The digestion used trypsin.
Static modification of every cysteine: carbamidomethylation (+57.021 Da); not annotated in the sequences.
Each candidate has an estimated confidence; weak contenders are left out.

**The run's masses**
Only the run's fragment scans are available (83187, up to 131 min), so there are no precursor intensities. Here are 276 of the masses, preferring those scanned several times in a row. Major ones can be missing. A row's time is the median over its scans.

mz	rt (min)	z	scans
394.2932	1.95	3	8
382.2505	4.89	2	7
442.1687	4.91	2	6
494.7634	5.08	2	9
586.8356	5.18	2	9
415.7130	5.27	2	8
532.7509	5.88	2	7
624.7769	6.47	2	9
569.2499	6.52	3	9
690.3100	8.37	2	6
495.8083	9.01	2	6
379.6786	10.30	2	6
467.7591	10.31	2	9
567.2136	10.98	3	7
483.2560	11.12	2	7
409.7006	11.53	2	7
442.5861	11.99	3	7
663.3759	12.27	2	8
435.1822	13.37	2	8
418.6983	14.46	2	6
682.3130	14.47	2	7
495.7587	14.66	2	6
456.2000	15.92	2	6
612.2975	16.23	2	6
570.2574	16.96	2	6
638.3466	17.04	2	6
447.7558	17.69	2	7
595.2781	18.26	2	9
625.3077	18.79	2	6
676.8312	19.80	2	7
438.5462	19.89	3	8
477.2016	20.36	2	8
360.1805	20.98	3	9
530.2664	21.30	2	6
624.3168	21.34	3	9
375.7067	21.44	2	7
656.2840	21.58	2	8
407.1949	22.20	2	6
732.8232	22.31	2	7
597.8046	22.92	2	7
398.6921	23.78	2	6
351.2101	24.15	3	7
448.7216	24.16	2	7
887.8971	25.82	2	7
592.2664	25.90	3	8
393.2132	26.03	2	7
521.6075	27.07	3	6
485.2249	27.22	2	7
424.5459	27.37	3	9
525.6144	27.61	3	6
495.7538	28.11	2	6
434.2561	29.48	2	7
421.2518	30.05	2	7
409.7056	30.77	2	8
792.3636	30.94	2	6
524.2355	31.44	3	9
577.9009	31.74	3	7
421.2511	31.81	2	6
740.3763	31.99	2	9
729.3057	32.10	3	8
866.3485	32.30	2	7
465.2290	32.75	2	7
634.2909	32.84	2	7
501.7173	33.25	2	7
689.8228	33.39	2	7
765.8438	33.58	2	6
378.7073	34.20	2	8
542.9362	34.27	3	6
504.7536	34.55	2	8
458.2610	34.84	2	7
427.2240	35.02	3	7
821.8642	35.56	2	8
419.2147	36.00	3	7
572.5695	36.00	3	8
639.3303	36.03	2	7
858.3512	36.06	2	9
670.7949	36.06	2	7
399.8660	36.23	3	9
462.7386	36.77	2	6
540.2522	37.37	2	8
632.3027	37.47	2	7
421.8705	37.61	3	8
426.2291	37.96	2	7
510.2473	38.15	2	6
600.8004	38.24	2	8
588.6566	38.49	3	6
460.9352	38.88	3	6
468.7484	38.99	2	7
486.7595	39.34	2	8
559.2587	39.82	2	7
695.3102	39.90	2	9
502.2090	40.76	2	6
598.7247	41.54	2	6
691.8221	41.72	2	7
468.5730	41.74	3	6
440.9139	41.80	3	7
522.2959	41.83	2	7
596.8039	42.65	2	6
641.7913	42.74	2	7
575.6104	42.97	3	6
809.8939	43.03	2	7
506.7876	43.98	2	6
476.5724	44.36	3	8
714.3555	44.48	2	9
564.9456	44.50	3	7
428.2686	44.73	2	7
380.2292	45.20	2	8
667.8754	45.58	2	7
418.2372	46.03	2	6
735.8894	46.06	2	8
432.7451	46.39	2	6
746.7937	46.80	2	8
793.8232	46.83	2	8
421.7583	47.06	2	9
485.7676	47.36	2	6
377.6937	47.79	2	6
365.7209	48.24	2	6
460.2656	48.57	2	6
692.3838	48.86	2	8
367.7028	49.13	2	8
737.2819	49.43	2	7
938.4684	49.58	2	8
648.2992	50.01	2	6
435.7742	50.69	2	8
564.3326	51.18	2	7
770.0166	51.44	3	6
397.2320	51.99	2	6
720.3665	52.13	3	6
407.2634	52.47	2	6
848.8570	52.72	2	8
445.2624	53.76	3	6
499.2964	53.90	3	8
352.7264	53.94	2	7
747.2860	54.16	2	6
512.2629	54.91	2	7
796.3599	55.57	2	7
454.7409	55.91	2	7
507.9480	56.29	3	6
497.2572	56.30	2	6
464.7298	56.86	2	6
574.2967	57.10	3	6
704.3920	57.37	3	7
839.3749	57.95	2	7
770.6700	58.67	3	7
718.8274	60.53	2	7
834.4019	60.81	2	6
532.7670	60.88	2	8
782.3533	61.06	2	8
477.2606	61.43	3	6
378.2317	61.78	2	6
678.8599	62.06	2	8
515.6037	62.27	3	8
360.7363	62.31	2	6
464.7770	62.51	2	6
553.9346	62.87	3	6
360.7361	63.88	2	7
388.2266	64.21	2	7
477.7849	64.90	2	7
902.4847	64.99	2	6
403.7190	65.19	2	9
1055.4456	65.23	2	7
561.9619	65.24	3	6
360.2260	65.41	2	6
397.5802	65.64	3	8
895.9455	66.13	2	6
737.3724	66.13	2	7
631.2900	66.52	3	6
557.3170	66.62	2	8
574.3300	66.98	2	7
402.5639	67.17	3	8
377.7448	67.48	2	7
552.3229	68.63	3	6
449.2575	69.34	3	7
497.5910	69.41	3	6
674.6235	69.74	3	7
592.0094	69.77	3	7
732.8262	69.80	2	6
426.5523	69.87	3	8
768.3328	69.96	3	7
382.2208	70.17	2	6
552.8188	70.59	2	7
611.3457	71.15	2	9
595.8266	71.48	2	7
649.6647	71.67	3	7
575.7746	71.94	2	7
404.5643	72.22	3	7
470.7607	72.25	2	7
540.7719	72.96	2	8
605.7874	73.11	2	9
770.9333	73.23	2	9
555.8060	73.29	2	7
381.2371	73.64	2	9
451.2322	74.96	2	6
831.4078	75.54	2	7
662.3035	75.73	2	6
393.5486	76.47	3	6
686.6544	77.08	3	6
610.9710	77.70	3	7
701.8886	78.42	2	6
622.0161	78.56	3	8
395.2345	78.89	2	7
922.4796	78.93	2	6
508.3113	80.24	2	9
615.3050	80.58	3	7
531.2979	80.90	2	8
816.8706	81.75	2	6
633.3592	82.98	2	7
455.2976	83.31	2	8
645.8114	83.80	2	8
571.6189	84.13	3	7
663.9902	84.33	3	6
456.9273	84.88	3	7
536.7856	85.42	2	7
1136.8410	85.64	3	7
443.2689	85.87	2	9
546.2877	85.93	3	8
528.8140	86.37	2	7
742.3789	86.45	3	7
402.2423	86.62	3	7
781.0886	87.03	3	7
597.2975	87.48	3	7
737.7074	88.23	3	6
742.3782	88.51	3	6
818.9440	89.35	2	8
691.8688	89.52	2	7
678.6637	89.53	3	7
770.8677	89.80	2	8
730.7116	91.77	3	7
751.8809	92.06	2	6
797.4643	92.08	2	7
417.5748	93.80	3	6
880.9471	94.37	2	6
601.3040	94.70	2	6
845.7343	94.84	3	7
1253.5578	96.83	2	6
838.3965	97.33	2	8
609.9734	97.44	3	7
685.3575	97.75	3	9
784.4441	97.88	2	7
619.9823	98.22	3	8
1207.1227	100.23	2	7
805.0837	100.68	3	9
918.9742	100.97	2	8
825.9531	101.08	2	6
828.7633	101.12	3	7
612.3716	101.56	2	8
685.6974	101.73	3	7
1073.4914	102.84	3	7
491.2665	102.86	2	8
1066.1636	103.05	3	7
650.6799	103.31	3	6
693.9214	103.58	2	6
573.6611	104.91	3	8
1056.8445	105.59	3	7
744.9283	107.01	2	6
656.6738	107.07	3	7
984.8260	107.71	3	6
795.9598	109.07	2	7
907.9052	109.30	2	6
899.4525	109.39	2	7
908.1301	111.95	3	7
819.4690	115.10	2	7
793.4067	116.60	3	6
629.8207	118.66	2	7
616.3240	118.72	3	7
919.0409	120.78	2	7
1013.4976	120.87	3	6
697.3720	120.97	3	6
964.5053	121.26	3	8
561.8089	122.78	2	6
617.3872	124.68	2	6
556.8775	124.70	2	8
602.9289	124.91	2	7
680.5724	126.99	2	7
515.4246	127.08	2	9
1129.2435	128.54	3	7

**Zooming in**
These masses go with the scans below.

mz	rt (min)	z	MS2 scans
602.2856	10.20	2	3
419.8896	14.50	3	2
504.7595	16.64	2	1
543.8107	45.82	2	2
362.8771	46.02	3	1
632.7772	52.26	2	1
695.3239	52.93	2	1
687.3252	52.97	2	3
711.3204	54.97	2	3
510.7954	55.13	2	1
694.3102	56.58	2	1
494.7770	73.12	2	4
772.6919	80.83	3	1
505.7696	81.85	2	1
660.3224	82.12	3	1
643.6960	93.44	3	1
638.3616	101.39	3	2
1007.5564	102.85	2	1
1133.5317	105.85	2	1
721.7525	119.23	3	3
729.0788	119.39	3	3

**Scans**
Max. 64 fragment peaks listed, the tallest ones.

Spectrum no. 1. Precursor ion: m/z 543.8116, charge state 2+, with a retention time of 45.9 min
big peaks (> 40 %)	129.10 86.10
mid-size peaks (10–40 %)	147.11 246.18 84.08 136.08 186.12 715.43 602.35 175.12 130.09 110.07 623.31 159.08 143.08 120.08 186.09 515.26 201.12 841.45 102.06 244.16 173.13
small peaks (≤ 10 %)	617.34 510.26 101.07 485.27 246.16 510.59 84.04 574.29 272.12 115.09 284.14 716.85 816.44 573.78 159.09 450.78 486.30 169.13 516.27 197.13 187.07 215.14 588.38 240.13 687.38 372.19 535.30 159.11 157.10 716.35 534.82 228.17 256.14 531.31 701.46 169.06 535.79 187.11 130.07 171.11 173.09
Peak identities:
m/z 147.11: y1
m/z 246.18: y2
m/z 531.31: y5
m/z 602.35: y6
m/z 715.43: y7
m/z 450.78: y9 2+
m/z 486.30: y10 2+
m/z 187.07: b2
m/z 372.19: b4
m/z 485.27: b5
m/z 841.45: b9
m/z 129.10: y1-H2O
m/z 130.09: y1-NH3
m/z 228.17: y2-H2O
m/z 169.06: b2-H2O
m/z 159.08: a2
m/z 535.30: precursor-NH3 2+
m/z 84.08: imm K-NH3
m/z 86.10: imm L/I
Putative peptide: DAGKIAGLDVK - 0.99

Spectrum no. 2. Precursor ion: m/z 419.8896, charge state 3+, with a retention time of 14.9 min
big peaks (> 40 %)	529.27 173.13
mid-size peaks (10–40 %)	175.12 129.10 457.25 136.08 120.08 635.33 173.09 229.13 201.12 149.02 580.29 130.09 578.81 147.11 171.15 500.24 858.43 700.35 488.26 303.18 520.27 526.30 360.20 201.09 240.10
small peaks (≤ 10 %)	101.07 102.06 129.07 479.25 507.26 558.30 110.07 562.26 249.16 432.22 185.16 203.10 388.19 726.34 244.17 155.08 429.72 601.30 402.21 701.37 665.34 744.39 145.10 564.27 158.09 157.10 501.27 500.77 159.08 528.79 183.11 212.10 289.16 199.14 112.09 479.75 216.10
Peak identities:
m/z 175.12: y1
m/z 289.16: y2
m/z 360.20: y3
m/z 457.25: y4
m/z 229.13: y4 2+
m/z 558.30: y5
m/z 529.27: y9 2+
m/z 578.81: y10 2+
m/z 201.12: b2
m/z 158.09: y1-NH3
m/z 520.27: y9-H2O 2+
m/z 183.11: b2-H2O
m/z 173.13: a2
m/z 171.15: VV-CO internal
m/z 199.14: VV internal
m/z 500.24: VRED internal
m/z 102.06: imm E
m/z 112.09: imm R-NH3
Putative peptide: TVVREDTPANR - 0.99

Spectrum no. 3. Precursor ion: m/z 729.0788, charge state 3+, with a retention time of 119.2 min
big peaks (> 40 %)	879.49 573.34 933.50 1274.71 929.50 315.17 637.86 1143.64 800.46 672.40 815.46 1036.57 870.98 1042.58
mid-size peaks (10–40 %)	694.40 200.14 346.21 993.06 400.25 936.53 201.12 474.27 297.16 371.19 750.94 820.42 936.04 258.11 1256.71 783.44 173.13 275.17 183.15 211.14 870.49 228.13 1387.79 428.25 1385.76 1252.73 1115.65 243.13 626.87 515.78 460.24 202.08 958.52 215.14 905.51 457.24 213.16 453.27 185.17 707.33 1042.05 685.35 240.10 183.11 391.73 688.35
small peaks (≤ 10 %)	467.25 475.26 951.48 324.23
Peak identities: no assignments
Putative peptide: no peptide assigned

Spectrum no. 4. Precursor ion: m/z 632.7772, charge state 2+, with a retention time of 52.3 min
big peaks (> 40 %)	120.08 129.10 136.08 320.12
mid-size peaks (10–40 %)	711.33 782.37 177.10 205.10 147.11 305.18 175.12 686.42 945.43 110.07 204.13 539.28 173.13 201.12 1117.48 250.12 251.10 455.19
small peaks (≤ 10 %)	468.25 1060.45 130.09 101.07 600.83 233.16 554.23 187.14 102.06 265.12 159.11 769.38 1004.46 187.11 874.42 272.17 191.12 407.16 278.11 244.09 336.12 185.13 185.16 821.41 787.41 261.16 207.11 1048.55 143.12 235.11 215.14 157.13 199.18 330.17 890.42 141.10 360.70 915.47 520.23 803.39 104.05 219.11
Peak identities:
m/z 147.11: y1
m/z 204.13: y2
m/z 305.18: y3
m/z 468.25: y4
m/z 539.28: y5
m/z 711.33: y7
m/z 782.37: y8
m/z 945.43: y9
m/z 1060.45: y10
m/z 1117.48: y11
m/z 205.10: b2
m/z 320.12: b3
m/z 554.23: b5
m/z 129.10: y1-H2O
m/z 130.09: y1-NH3
m/z 187.11: y2-NH3
m/z 177.10: a2
m/z 207.11: YA-CO internal
m/z 235.11: YA internal
m/z 244.09: AGD internal
m/z 265.12: YT internal
m/z 336.12: GDY internal
m/z 407.16: GDYA internal
m/z 120.08: imm F
m/z 136.08: imm Y
Putative peptide: FGDYAGDAYTGK - 0.99

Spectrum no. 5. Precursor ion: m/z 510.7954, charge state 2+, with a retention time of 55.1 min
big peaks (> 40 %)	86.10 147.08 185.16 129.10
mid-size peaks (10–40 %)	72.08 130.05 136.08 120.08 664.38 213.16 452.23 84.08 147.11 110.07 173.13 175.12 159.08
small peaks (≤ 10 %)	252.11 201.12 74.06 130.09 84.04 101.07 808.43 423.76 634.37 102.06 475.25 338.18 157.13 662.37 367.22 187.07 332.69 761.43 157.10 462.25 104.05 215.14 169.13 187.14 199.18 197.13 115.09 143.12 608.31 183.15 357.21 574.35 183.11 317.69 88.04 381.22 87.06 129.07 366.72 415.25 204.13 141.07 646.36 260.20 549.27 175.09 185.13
Peak identities:
m/z 147.08: y1
m/z 357.21: y3
m/z 608.31: y5
m/z 808.43: y7
m/z 213.16: b2
m/z 664.38: b6
m/z 332.69: b6 2+
m/z 761.43: b7
m/z 381.22: b7 2+
m/z 129.07: y1-H2O
m/z 130.05: y1-NH3
m/z 646.36: b6-H2O
m/z 185.16: a2
m/z 173.13: VT-CO internal
m/z 183.11: VT-H2O internal
m/z 201.12: VT internal
m/z 252.11: HN internal
m/z 338.18: TVH internal
m/z 452.23: TVHN internal
m/z 462.25: HNPI internal
m/z 72.08: imm V
m/z 74.06: imm T
m/z 84.04: imm Q-NH3
m/z 86.10: imm L/I
m/z 87.06: imm N
m/z 101.07: imm Q
m/z 110.07: imm H
Putative peptide: LVTVHNPIQ - 0.95

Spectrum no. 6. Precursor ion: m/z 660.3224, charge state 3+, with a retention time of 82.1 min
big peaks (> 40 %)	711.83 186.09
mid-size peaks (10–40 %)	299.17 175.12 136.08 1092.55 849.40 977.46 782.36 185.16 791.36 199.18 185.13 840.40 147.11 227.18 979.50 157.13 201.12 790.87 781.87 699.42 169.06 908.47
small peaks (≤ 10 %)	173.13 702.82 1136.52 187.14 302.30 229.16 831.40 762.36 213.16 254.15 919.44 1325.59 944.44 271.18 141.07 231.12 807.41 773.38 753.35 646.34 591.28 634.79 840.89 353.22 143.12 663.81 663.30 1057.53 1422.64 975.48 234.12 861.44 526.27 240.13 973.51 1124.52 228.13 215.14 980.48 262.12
Peak identities:
m/z 175.12: y1
m/z 526.27: y4
m/z 849.40: y7
m/z 977.46: y9
m/z 1124.52: y10
m/z 591.28: y11 2+
m/z 634.79: y12 2+
m/z 1325.59: y13
m/z 663.30: y13 2+
m/z 1422.64: y14
m/z 711.83: y14 2+
m/z 762.36: y15 2+
m/z 790.87: y16 2+
m/z 840.40: y17 2+
m/z 186.09: b2
m/z 299.17: b3
m/z 831.40: y7-H2O
m/z 702.82: y14-H2O 2+
m/z 753.35: y15-H2O 2+
m/z 781.87: y16-H2O 2+
m/z 782.36: y16-NH3 2+
m/z 169.06: b2-NH3
m/z 271.18: a3
m/z 185.16: IV-CO internal
m/z 213.16: IV internal
m/z 228.13: NI internal
m/z 262.12: GFG internal
m/z 663.81: y13 2+ iso1
m/z 791.36: y16 2+ iso1
Putative peptide: ANIVGTPGSGFGAHGEGFFR via the M+1 peak - 0.99

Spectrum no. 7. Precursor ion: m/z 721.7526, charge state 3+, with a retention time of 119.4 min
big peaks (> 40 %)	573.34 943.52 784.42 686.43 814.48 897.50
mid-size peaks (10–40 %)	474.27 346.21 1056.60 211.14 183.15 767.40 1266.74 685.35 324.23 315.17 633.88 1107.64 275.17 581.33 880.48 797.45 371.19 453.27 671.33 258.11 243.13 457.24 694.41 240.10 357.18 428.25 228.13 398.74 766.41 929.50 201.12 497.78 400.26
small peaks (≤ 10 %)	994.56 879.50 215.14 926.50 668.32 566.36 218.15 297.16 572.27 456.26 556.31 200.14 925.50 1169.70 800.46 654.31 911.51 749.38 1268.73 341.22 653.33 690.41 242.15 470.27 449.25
Peak identities:
m/z 218.15: y2
m/z 275.17: y3
m/z 346.21: y4
m/z 474.27: y5
m/z 573.34: y6
m/z 800.46: y8
m/z 929.50: y9
m/z 201.12: b2
m/z 315.17: b3
m/z 428.25: b4
m/z 556.31: b5
m/z 685.35: b6
m/z 200.14: y2-H2O
m/z 457.24: y5-NH3
m/z 297.16: b3-H2O
m/z 668.32: b6-NH3
m/z 400.26: a4
m/z 324.23: ILP internal
m/z 357.18: EQV internal
m/z 371.19: IQE internal
m/z 581.33: PLLEQ internal
Putative peptide: ISNIQEILPLLEQVVQAGAK - 0.99

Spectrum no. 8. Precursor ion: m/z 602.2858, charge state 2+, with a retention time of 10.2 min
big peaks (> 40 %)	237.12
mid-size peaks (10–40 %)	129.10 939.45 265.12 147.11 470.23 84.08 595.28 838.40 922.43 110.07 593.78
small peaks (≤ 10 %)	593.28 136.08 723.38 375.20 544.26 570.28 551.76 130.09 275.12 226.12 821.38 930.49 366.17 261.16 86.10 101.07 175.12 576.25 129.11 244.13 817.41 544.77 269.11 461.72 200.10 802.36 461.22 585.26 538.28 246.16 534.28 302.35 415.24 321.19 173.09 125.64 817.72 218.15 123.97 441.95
Peak identities:
m/z 147.11: y1
m/z 261.16: y2
m/z 375.20: y3
m/z 595.28: y5
m/z 723.38: y6
m/z 838.40: y7
m/z 939.45: y8
m/z 470.23: y8 2+
m/z 551.76: y9 2+
m/z 265.12: b2
m/z 366.17: b3
m/z 129.10: y1-H2O
m/z 130.09: y1-NH3
m/z 244.13: y2-NH3
m/z 821.38: y7-NH3
m/z 922.43: y8-NH3
m/z 461.22: y8-H2O 2+
m/z 237.12: a2
m/z 593.28: precursor-H2O 2+
m/z 84.08: imm K-NH3
m/z 136.08: imm Y
m/z 461.72: y8-H2O 2+ iso1
m/z 593.78: precursor-H2O 2+ iso1
Putative peptide: TYTDKGYNNK - 0.99

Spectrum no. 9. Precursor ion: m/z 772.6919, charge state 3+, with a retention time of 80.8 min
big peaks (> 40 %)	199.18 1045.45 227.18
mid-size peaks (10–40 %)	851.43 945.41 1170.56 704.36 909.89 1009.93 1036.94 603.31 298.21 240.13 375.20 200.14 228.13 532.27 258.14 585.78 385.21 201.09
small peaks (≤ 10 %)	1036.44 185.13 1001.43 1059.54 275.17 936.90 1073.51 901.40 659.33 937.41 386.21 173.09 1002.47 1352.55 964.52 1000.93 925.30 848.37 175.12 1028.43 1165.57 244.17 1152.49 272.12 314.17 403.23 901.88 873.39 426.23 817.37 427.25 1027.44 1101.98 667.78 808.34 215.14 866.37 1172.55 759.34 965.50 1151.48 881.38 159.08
Peak identities: no assignments
Putative peptide: unknown

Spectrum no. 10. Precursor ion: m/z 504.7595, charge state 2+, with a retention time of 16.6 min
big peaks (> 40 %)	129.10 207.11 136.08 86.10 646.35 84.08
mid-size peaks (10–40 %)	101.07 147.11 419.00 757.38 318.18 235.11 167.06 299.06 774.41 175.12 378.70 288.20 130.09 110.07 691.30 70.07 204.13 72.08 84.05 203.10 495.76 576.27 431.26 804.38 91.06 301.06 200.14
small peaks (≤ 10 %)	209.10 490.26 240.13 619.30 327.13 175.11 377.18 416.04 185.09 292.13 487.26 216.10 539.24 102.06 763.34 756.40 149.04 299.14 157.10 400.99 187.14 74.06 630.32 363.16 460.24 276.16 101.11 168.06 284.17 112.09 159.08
Peak identities:
m/z 147.11: y1
m/z 204.13: y2
m/z 318.18: y3
m/z 431.26: y4
m/z 646.35: y6
m/z 774.41: y7
m/z 235.11: b2
m/z 363.16: b3
m/z 129.10: y1-H2O
m/z 130.09: y1-NH3
m/z 756.40: y7-H2O
m/z 757.38: y7-NH3
m/z 378.70: y7-H2O 2+
m/z 207.11: a2
m/z 495.76: precursor-H2O 2+
m/z 216.10: QS internal
m/z 292.13: YQ internal
m/z 84.05: imm Q-NH3
m/z 84.08: imm K-NH3
m/z 86.10: imm L/I
m/z 101.07: imm Q
m/z 101.11: imm K
m/z 136.08: imm Y
Putative peptide: AYQSQINGK - 0.99

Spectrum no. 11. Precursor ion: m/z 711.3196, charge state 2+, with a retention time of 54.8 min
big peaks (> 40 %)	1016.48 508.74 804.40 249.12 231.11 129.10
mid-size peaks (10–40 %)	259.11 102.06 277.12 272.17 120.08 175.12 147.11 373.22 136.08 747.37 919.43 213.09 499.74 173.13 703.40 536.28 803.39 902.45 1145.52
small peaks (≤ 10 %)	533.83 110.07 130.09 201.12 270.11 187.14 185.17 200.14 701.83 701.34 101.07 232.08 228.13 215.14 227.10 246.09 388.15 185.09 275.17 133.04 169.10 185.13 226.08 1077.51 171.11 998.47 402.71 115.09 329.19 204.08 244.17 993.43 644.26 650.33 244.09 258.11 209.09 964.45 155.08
Peak identities:
m/z 175.12: y1
m/z 272.17: y2
m/z 373.22: y3
m/z 536.28: y4
m/z 650.33: y5
m/z 747.37: y6
m/z 804.40: y7
m/z 402.71: y7 2+
m/z 919.43: y8
m/z 1016.48: y9
m/z 508.74: y9 2+
m/z 1145.52: y10
m/z 277.12: b2
m/z 998.47: y9-H2O
m/z 499.74: y9-H2O 2+
m/z 259.11: b2-H2O
m/z 388.15: b3-H2O
m/z 102.06: a1
m/z 249.12: a2
m/z 155.08: GP internal
m/z 185.09: PD-CO internal
m/z 213.09: PD internal
m/z 270.11: PDG internal
m/z 644.26: PDGPNY internal
m/z 120.08: imm F
m/z 136.08: imm Y
Putative peptide: EFEPDGPNYTPR - 0.99

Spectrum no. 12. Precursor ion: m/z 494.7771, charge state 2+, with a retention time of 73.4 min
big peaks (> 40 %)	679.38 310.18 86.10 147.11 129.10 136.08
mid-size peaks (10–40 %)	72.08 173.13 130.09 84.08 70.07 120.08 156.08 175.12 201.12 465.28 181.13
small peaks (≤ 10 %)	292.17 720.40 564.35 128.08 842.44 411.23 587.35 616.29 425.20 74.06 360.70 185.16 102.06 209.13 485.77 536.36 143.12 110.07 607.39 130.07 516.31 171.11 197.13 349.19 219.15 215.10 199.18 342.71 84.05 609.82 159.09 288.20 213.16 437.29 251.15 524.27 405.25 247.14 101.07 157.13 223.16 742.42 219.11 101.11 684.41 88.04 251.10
Peak identities: no assignments
Putative peptide: unknown

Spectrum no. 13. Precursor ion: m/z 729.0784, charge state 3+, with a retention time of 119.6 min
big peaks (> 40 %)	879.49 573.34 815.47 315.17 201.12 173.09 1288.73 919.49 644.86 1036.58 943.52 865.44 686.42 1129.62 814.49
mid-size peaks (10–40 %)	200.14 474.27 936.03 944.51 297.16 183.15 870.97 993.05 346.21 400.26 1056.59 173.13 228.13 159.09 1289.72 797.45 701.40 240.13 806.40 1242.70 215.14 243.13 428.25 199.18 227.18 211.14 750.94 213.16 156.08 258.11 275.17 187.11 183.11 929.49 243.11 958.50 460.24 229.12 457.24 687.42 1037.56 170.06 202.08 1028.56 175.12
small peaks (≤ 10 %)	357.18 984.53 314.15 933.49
Relative to scan 7, the neutral mass is about 21.98 Da heavier. The peaks in common include scan 7's b2, b3, b4, y3, y4, y5 and y6.
Peak identities:
m/z 275.17: y3
m/z 346.21: y4
m/z 474.27: y5
m/z 573.34: y6
m/z 750.94: y14 2+
m/z 815.47: y15 2+
m/z 879.49: y16 2+
m/z 936.03: y17 2+
m/z 993.05: y18 2+
m/z 1036.58: y19 2+
m/z 201.12: b2
m/z 315.17: b3
m/z 428.25: b4
m/z 200.14: y2-H2O
m/z 457.24: y5-NH3
m/z 933.49: y9-H2O
m/z 870.97: y16-NH3 2+
m/z 984.53: y18-NH3 2+
m/z 183.11: b2-H2O
m/z 297.16: b3-H2O
m/z 173.13: a2
m/z 400.26: a4
m/z 183.15: LP-CO internal
m/z 199.18: IL-CO internal
m/z 202.08: SN internal
m/z 211.14: LP internal
m/z 215.14: EI-CO internal
m/z 227.18: IL internal
m/z 228.13: NI internal
m/z 243.13: EI internal
m/z 258.11: QE internal
Putative peptide: ISNIQEILPLLEQVVQAGAK plus a sodium ion in place of a proton (+21.982 Da), site not determined - 0.90

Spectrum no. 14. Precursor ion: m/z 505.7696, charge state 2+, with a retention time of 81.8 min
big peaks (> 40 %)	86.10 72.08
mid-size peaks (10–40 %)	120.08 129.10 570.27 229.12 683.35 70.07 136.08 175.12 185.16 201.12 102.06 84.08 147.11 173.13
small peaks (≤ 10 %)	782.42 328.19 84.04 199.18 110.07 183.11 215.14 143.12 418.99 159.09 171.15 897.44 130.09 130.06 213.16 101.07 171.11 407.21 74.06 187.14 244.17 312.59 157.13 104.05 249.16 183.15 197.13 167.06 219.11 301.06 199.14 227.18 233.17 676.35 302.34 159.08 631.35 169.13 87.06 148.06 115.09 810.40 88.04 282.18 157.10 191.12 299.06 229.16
Peak identities:
m/z 175.12: y1
m/z 407.21: y3
m/z 570.27: y4
m/z 683.35: y5
m/z 782.42: y6
m/z 229.12: b2
m/z 328.19: b3
m/z 201.12: a2
m/z 185.16: VL-CO internal
m/z 213.16: VL internal
m/z 72.08: imm V
m/z 74.06: imm T
m/z 86.10: imm L/I
m/z 88.04: imm D
m/z 104.05: imm M
m/z 136.08: imm Y
Putative peptide: LDVLYMTR - 0.99

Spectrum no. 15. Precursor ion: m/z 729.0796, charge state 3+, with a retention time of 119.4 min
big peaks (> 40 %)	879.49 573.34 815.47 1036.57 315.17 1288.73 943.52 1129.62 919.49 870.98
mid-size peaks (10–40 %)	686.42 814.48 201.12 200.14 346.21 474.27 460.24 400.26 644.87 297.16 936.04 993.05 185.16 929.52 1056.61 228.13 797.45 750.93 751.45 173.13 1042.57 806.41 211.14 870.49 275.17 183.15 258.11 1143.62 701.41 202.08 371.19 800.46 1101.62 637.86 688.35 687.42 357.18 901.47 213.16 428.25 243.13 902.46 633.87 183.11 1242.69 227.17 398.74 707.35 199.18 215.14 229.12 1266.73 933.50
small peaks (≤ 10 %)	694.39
Same neutral mass and time as scan 13, whose y5, y6, y14 2+, y15 2+, y16 2+, y17 2+, y18 2+ and y19 2+ recur. So it is probably the same peptide, although on its own this scan gives no match.
Peak identities: no assignments
Putative peptide: unassigned

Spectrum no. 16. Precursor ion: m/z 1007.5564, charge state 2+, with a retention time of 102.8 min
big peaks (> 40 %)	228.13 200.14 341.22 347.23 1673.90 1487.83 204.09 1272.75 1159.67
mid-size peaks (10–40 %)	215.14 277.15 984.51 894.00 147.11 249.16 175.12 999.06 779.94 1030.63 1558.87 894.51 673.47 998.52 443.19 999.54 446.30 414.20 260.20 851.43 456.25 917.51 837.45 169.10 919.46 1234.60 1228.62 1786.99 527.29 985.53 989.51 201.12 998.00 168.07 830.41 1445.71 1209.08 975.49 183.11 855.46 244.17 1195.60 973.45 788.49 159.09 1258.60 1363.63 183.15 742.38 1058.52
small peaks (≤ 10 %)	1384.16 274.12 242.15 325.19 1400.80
Peak identities:
m/z 147.11: y1
m/z 260.20: y2
m/z 347.23: y3
m/z 446.30: y4
m/z 673.47: y6
m/z 788.49: y7
m/z 1030.63: y9
m/z 1159.67: y10
m/z 1272.75: y11
m/z 1400.80: y12
m/z 1487.83: y13
m/z 1558.87: y14
m/z 779.94: y14 2+
m/z 1673.90: y15
m/z 837.45: y15 2+
m/z 1786.99: y16
m/z 894.00: y16 2+
m/z 228.13: b2
m/z 341.22: b3
m/z 456.25: b4
m/z 527.29: b5
m/z 742.38: b7
m/z 855.46: b8
m/z 984.51: b9
m/z 200.14: a2
m/z 999.06: precursor-NH3 2+
m/z 183.11: SI-H2O internal
m/z 201.12: SI internal
m/z 242.15: QL internal
Putative peptide: NLIDASQLELEDKVVSIK - 0.99

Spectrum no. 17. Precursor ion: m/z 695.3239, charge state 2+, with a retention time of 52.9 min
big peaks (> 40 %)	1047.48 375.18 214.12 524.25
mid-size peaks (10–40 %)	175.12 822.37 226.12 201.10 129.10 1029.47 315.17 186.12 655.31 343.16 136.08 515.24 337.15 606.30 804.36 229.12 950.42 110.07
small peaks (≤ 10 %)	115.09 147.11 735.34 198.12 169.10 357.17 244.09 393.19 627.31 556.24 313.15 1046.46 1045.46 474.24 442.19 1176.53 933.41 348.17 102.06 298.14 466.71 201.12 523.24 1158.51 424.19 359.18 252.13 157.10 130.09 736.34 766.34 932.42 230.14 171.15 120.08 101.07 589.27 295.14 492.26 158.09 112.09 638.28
Peak identities:
m/z 175.12: y1
m/z 393.19: y2
m/z 492.26: y3
m/z 606.30: y4
m/z 735.34: y5
m/z 822.37: y6
m/z 950.42: y7
m/z 1047.48: y8
m/z 524.25: y8 2+
m/z 1176.53: y9
m/z 214.12: b3
m/z 343.16: b4
m/z 655.31: b7
m/z 158.09: y1-NH3
m/z 375.18: y2-H2O
m/z 474.24: y3-H2O
m/z 589.27: y4-NH3
m/z 804.36: y6-H2O
m/z 932.42: y7-H2O
m/z 933.41: y7-NH3
m/z 466.71: y7-H2O 2+
m/z 1029.47: y8-H2O
m/z 515.24: y8-H2O 2+
m/z 1158.51: y9-H2O
m/z 638.28: b7-NH3
m/z 766.34: b8-H2O
m/z 186.12: a3
m/z 315.17: a4
m/z 627.31: a7
m/z 129.10: GV-CO internal
m/z 157.10: GV internal
m/z 198.12: PQ-CO internal
m/z 226.12: PQ internal
m/z 244.09: EN internal
m/z 295.14: PQS-H2O internal
m/z 313.15: PQS internal
m/z 442.19: EPQS internal
m/z 556.24: PQSEN internal
m/z 101.07: imm Q
m/z 102.06: imm E
m/z 112.09: imm R-NH3
Putative peptide: GGVEPQSENVW[Dioxidation]R - 0.90

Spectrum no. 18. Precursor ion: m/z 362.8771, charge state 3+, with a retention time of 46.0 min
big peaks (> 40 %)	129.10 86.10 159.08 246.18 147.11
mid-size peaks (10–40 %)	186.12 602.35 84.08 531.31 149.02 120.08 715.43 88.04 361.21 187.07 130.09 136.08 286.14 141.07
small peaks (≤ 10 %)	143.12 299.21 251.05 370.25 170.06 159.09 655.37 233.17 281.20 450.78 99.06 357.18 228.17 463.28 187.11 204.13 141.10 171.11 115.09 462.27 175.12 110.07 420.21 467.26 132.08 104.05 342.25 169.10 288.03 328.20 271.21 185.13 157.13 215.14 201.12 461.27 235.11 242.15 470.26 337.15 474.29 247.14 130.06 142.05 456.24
The same neutral mass as scan 1, in a different charge state and at about the same time. Shared peaks include that scan's b2, y1, y2, y5, y6, y7 and y9 2+.
Peak identities:
m/z 147.11: y1
m/z 246.18: y2
m/z 361.21: y3
m/z 474.29: y4
m/z 531.31: y5
m/z 602.35: y6
m/z 715.43: y7
m/z 450.78: y9 2+
m/z 187.07: b2
m/z 129.10: y1-H2O
m/z 130.09: y1-NH3
m/z 228.17: y2-H2O
m/z 467.26: b5-H2O
m/z 88.04: a1
m/z 159.08: a2
m/z 143.12: GL-CO internal
m/z 157.13: IA-CO internal
m/z 171.11: GL internal
m/z 185.13: IA internal
m/z 186.12: GK internal
m/z 242.15: IAG internal
m/z 286.14: GLD internal
m/z 299.21: GKI internal
m/z 357.18: AGLD internal
m/z 370.25: AGKI internal
m/z 84.08: imm K-NH3
m/z 86.10: imm L/I
Putative peptide: DAGKIAGLDVK - 0.99

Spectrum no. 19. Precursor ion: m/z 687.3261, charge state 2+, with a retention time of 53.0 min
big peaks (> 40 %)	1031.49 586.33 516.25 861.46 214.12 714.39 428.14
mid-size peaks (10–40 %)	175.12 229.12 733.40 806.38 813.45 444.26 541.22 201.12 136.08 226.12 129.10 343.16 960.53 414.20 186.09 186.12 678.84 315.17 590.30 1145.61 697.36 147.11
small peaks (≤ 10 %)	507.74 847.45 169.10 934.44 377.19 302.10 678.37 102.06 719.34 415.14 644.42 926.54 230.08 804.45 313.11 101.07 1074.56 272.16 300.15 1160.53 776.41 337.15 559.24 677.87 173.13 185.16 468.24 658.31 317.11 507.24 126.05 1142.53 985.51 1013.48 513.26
Against scan 17, the neutral mass is about 16.00 Da lighter. Recurring here: that scan's b3, b4 and y1. Shifted by that mass: scan 17's y2 to 377.19, y4 to 590.30, y5 to 719.34, y6 to 806.38, y7 to 934.44.
Peak identities:
m/z 175.12: y1
m/z 377.19: y2
m/z 590.30: y4
m/z 719.34: y5
m/z 806.38: y6
m/z 934.44: y7
m/z 1031.49: y8
m/z 516.25: y8 2+
m/z 1160.53: y9
m/z 214.12: b3
m/z 343.16: b4
m/z 1013.48: y8-H2O
m/z 507.24: y8-H2O 2+
m/z 507.74: y8-NH3 2+
m/z 1142.53: y9-H2O
m/z 186.12: a3
m/z 315.17: a4
m/z 101.07: imm Q
m/z 102.06: imm E
Putative peptide: GGVEPQSENVW[Oxidation]R - 0.90

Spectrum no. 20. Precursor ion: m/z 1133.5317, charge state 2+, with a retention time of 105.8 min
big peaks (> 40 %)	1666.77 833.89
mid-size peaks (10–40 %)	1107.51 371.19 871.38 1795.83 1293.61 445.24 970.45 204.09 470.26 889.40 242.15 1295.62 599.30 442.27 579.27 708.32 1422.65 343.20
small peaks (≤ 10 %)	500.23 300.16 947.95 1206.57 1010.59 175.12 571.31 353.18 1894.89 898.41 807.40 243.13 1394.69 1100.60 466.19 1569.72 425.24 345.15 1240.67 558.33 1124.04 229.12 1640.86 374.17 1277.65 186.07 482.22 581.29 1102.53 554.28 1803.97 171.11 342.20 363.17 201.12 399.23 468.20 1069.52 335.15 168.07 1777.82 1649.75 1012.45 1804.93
Peak identities:
m/z 175.12: y1
m/z 335.15: y2
m/z 466.19: y3
m/z 579.27: y4
m/z 708.32: y5
m/z 871.38: y6
m/z 970.45: y7
m/z 1107.51: y8
m/z 1206.57: y9
m/z 1293.61: y10
m/z 1422.65: y11
m/z 1569.72: y12
m/z 1666.77: y13
m/z 833.89: y13 2+
m/z 1795.83: y14
m/z 898.41: y14 2+
m/z 1894.89: y15
m/z 947.95: y15 2+
m/z 242.15: b3
m/z 371.19: b4
m/z 470.26: b5
m/z 599.30: b6
m/z 1295.62: b12
m/z 1394.69: b13
m/z 1649.75: y13-NH3
m/z 1777.82: y14-H2O
m/z 889.40: y14-H2O 2+
m/z 353.18: b4-H2O
m/z 581.29: b6-H2O
m/z 343.20: a4
m/z 442.27: a5
m/z 571.31: a6
m/z 1124.04: precursor-H2O 2+
m/z 171.11: GL internal
m/z 201.12: EV-CO internal
m/z 229.12: EV internal
m/z 243.13: LE internal
m/z 300.16: GLE internal
m/z 342.20: LEV internal
m/z 374.17: EPF internal
m/z 399.23: GLEV internal
Putative peptide: AGLEVEPFESVHVYELMCR via the M+1 peak - 0.90

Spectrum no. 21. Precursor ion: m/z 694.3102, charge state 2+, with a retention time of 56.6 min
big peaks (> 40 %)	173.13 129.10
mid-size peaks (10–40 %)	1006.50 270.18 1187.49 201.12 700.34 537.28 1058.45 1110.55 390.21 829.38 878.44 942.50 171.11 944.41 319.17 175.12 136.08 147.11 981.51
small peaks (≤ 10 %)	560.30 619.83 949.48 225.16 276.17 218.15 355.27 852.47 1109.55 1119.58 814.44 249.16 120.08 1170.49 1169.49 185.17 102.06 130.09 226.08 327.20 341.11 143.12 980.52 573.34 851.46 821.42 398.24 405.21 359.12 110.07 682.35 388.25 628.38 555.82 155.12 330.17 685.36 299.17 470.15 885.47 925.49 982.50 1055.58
Peak identities:
m/z 175.12: y1
m/z 319.17: y3
m/z 390.21: y4
m/z 537.28: y5
m/z 700.34: y6
m/z 829.38: y7
m/z 944.41: y8
m/z 1058.45: y9
m/z 1187.49: y10
m/z 201.12: b2
m/z 330.17: b3
m/z 1169.49: y10-H2O
m/z 173.13: a2
m/z 341.11: END-H2O internal
m/z 359.12: END internal
m/z 102.06: imm E
m/z 120.08: imm F
m/z 136.08: imm Y
m/z 1170.49: y10-H2O iso1
Putative peptide: SIENDEYFAGSR - 0.99
Further peaks fit a co-eluting peptide: VGIIGAGTM[Oxidation]GQGIAK (2+, m/z 694.88): y1 147.11, y2 218.15, b3 270.18, y4 388.25, y6 573.34, y8 821.42, y9 878.44, y10 949.48, y11 1006.50, y12 1119.58

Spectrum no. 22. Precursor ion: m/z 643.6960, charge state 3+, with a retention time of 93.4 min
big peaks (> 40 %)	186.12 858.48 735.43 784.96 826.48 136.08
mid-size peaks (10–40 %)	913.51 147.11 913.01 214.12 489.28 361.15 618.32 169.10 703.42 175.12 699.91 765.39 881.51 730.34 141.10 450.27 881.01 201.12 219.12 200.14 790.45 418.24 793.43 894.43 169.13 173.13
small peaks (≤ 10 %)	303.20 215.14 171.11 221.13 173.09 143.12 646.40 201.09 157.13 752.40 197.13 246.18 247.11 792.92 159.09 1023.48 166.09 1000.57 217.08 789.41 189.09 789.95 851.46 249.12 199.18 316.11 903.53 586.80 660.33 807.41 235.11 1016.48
Peak identities:
m/z 147.11: y1
m/z 246.18: y2
m/z 303.20: y3
m/z 450.27: y4
m/z 703.42: y7
m/z 903.53: y9
m/z 699.91: y13 2+
m/z 735.43: y14 2+
m/z 784.96: y15 2+
m/z 858.48: y16 2+
m/z 214.12: b2
m/z 361.15: b3
m/z 826.48: y16-CH4SO 2+
m/z 186.12: a2
m/z 143.12: VA-CO internal
m/z 169.13: PV-CO internal
m/z 171.11: VA internal
m/z 173.13: SL-CO internal
m/z 197.13: PV internal
m/z 201.12: SL internal
m/z 219.12: VM[Oxidation]-CO internal
m/z 247.11: VM[Oxidation] internal
Putative peptide: NVM[Oxidation]VALREPSLGPVFGVK - 0.90
Further peaks fit a co-eluting peptide: SEFKLTTVEEFEAATAR (3+, m/z 643.66): y1 175.12, b2 217.08, y4 418.24, y5 489.28, y6 618.32, y7 765.39, y8 894.43, y9 1023.48

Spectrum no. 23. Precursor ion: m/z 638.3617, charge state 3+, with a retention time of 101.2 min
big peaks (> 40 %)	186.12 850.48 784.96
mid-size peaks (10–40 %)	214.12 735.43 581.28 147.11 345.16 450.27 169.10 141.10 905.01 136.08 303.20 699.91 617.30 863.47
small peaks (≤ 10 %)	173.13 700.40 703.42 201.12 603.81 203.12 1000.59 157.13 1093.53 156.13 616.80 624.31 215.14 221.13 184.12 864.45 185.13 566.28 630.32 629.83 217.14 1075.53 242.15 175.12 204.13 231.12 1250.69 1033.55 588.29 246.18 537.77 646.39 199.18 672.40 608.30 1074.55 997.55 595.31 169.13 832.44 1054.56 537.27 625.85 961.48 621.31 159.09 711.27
Relative to scan 22, the neutral mass is about 16.00 Da lighter. Shared peaks include that scan's y1, y2, y3, y4, y7, y13 2+, y14 2+ and y15 2+. Moved by the same mass, divided by the ion's charge: that scan's b3 to 345.16, y16 2+ to 850.48.
Peak identities:
m/z 147.11: y1
m/z 246.18: y2
m/z 303.20: y3
m/z 450.27: y4
m/z 646.39: y6
m/z 703.42: y7
m/z 1000.59: y10
m/z 699.91: y13 2+
m/z 735.43: y14 2+
m/z 784.96: y15 2+
m/z 850.48: y16 2+
m/z 214.12: b2
m/z 345.16: b3
m/z 186.12: a2
m/z 157.13: AL-CO internal
m/z 173.13: SL-CO internal
m/z 185.13: AL internal
m/z 201.12: SL internal
m/z 203.12: VM-CO internal
m/z 231.12: VM internal
Putative peptide: NVMVALREPSLGPVFGVK - 0.99

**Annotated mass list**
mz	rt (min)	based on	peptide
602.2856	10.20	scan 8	TYTDKGYNNK
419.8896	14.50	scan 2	TVVREDTPANR
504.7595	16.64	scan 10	AYQSQINGK
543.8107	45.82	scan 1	DAGKIAGLDVK
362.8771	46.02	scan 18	DAGKIAGLDVK
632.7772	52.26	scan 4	FGDYAGDAYTGK
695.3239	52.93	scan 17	GGVEPQSENVW[Dioxidation]R
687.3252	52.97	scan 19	GGVEPQSENVW[Oxidation]R
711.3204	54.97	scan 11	EFEPDGPNYTPR
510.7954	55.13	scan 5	LVTVHNPIQ
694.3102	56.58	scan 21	SIENDEYFAGSR
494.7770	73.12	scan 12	unassigned
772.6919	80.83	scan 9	unassigned
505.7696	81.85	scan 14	LDVLYMTR
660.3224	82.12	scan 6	ANIVGTPGSGFGAHGEGFFR via the M+1 peak
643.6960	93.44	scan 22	NVM[Oxidation]VALREPSLGPVFGVK
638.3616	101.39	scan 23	NVMVALREPSLGPVFGVK
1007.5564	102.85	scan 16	NLIDASQLELEDKVVSIK
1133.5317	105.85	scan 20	AGLEVEPFESVHVYELMCR via the M+1 peak
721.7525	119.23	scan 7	ISNIQEILPLLEQVVQAGAK
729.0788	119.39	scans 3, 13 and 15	ISNIQEILPLLEQVVQAGAK, carrying a sodium ion in place of a proton (+21.982 Da) at an undetermined site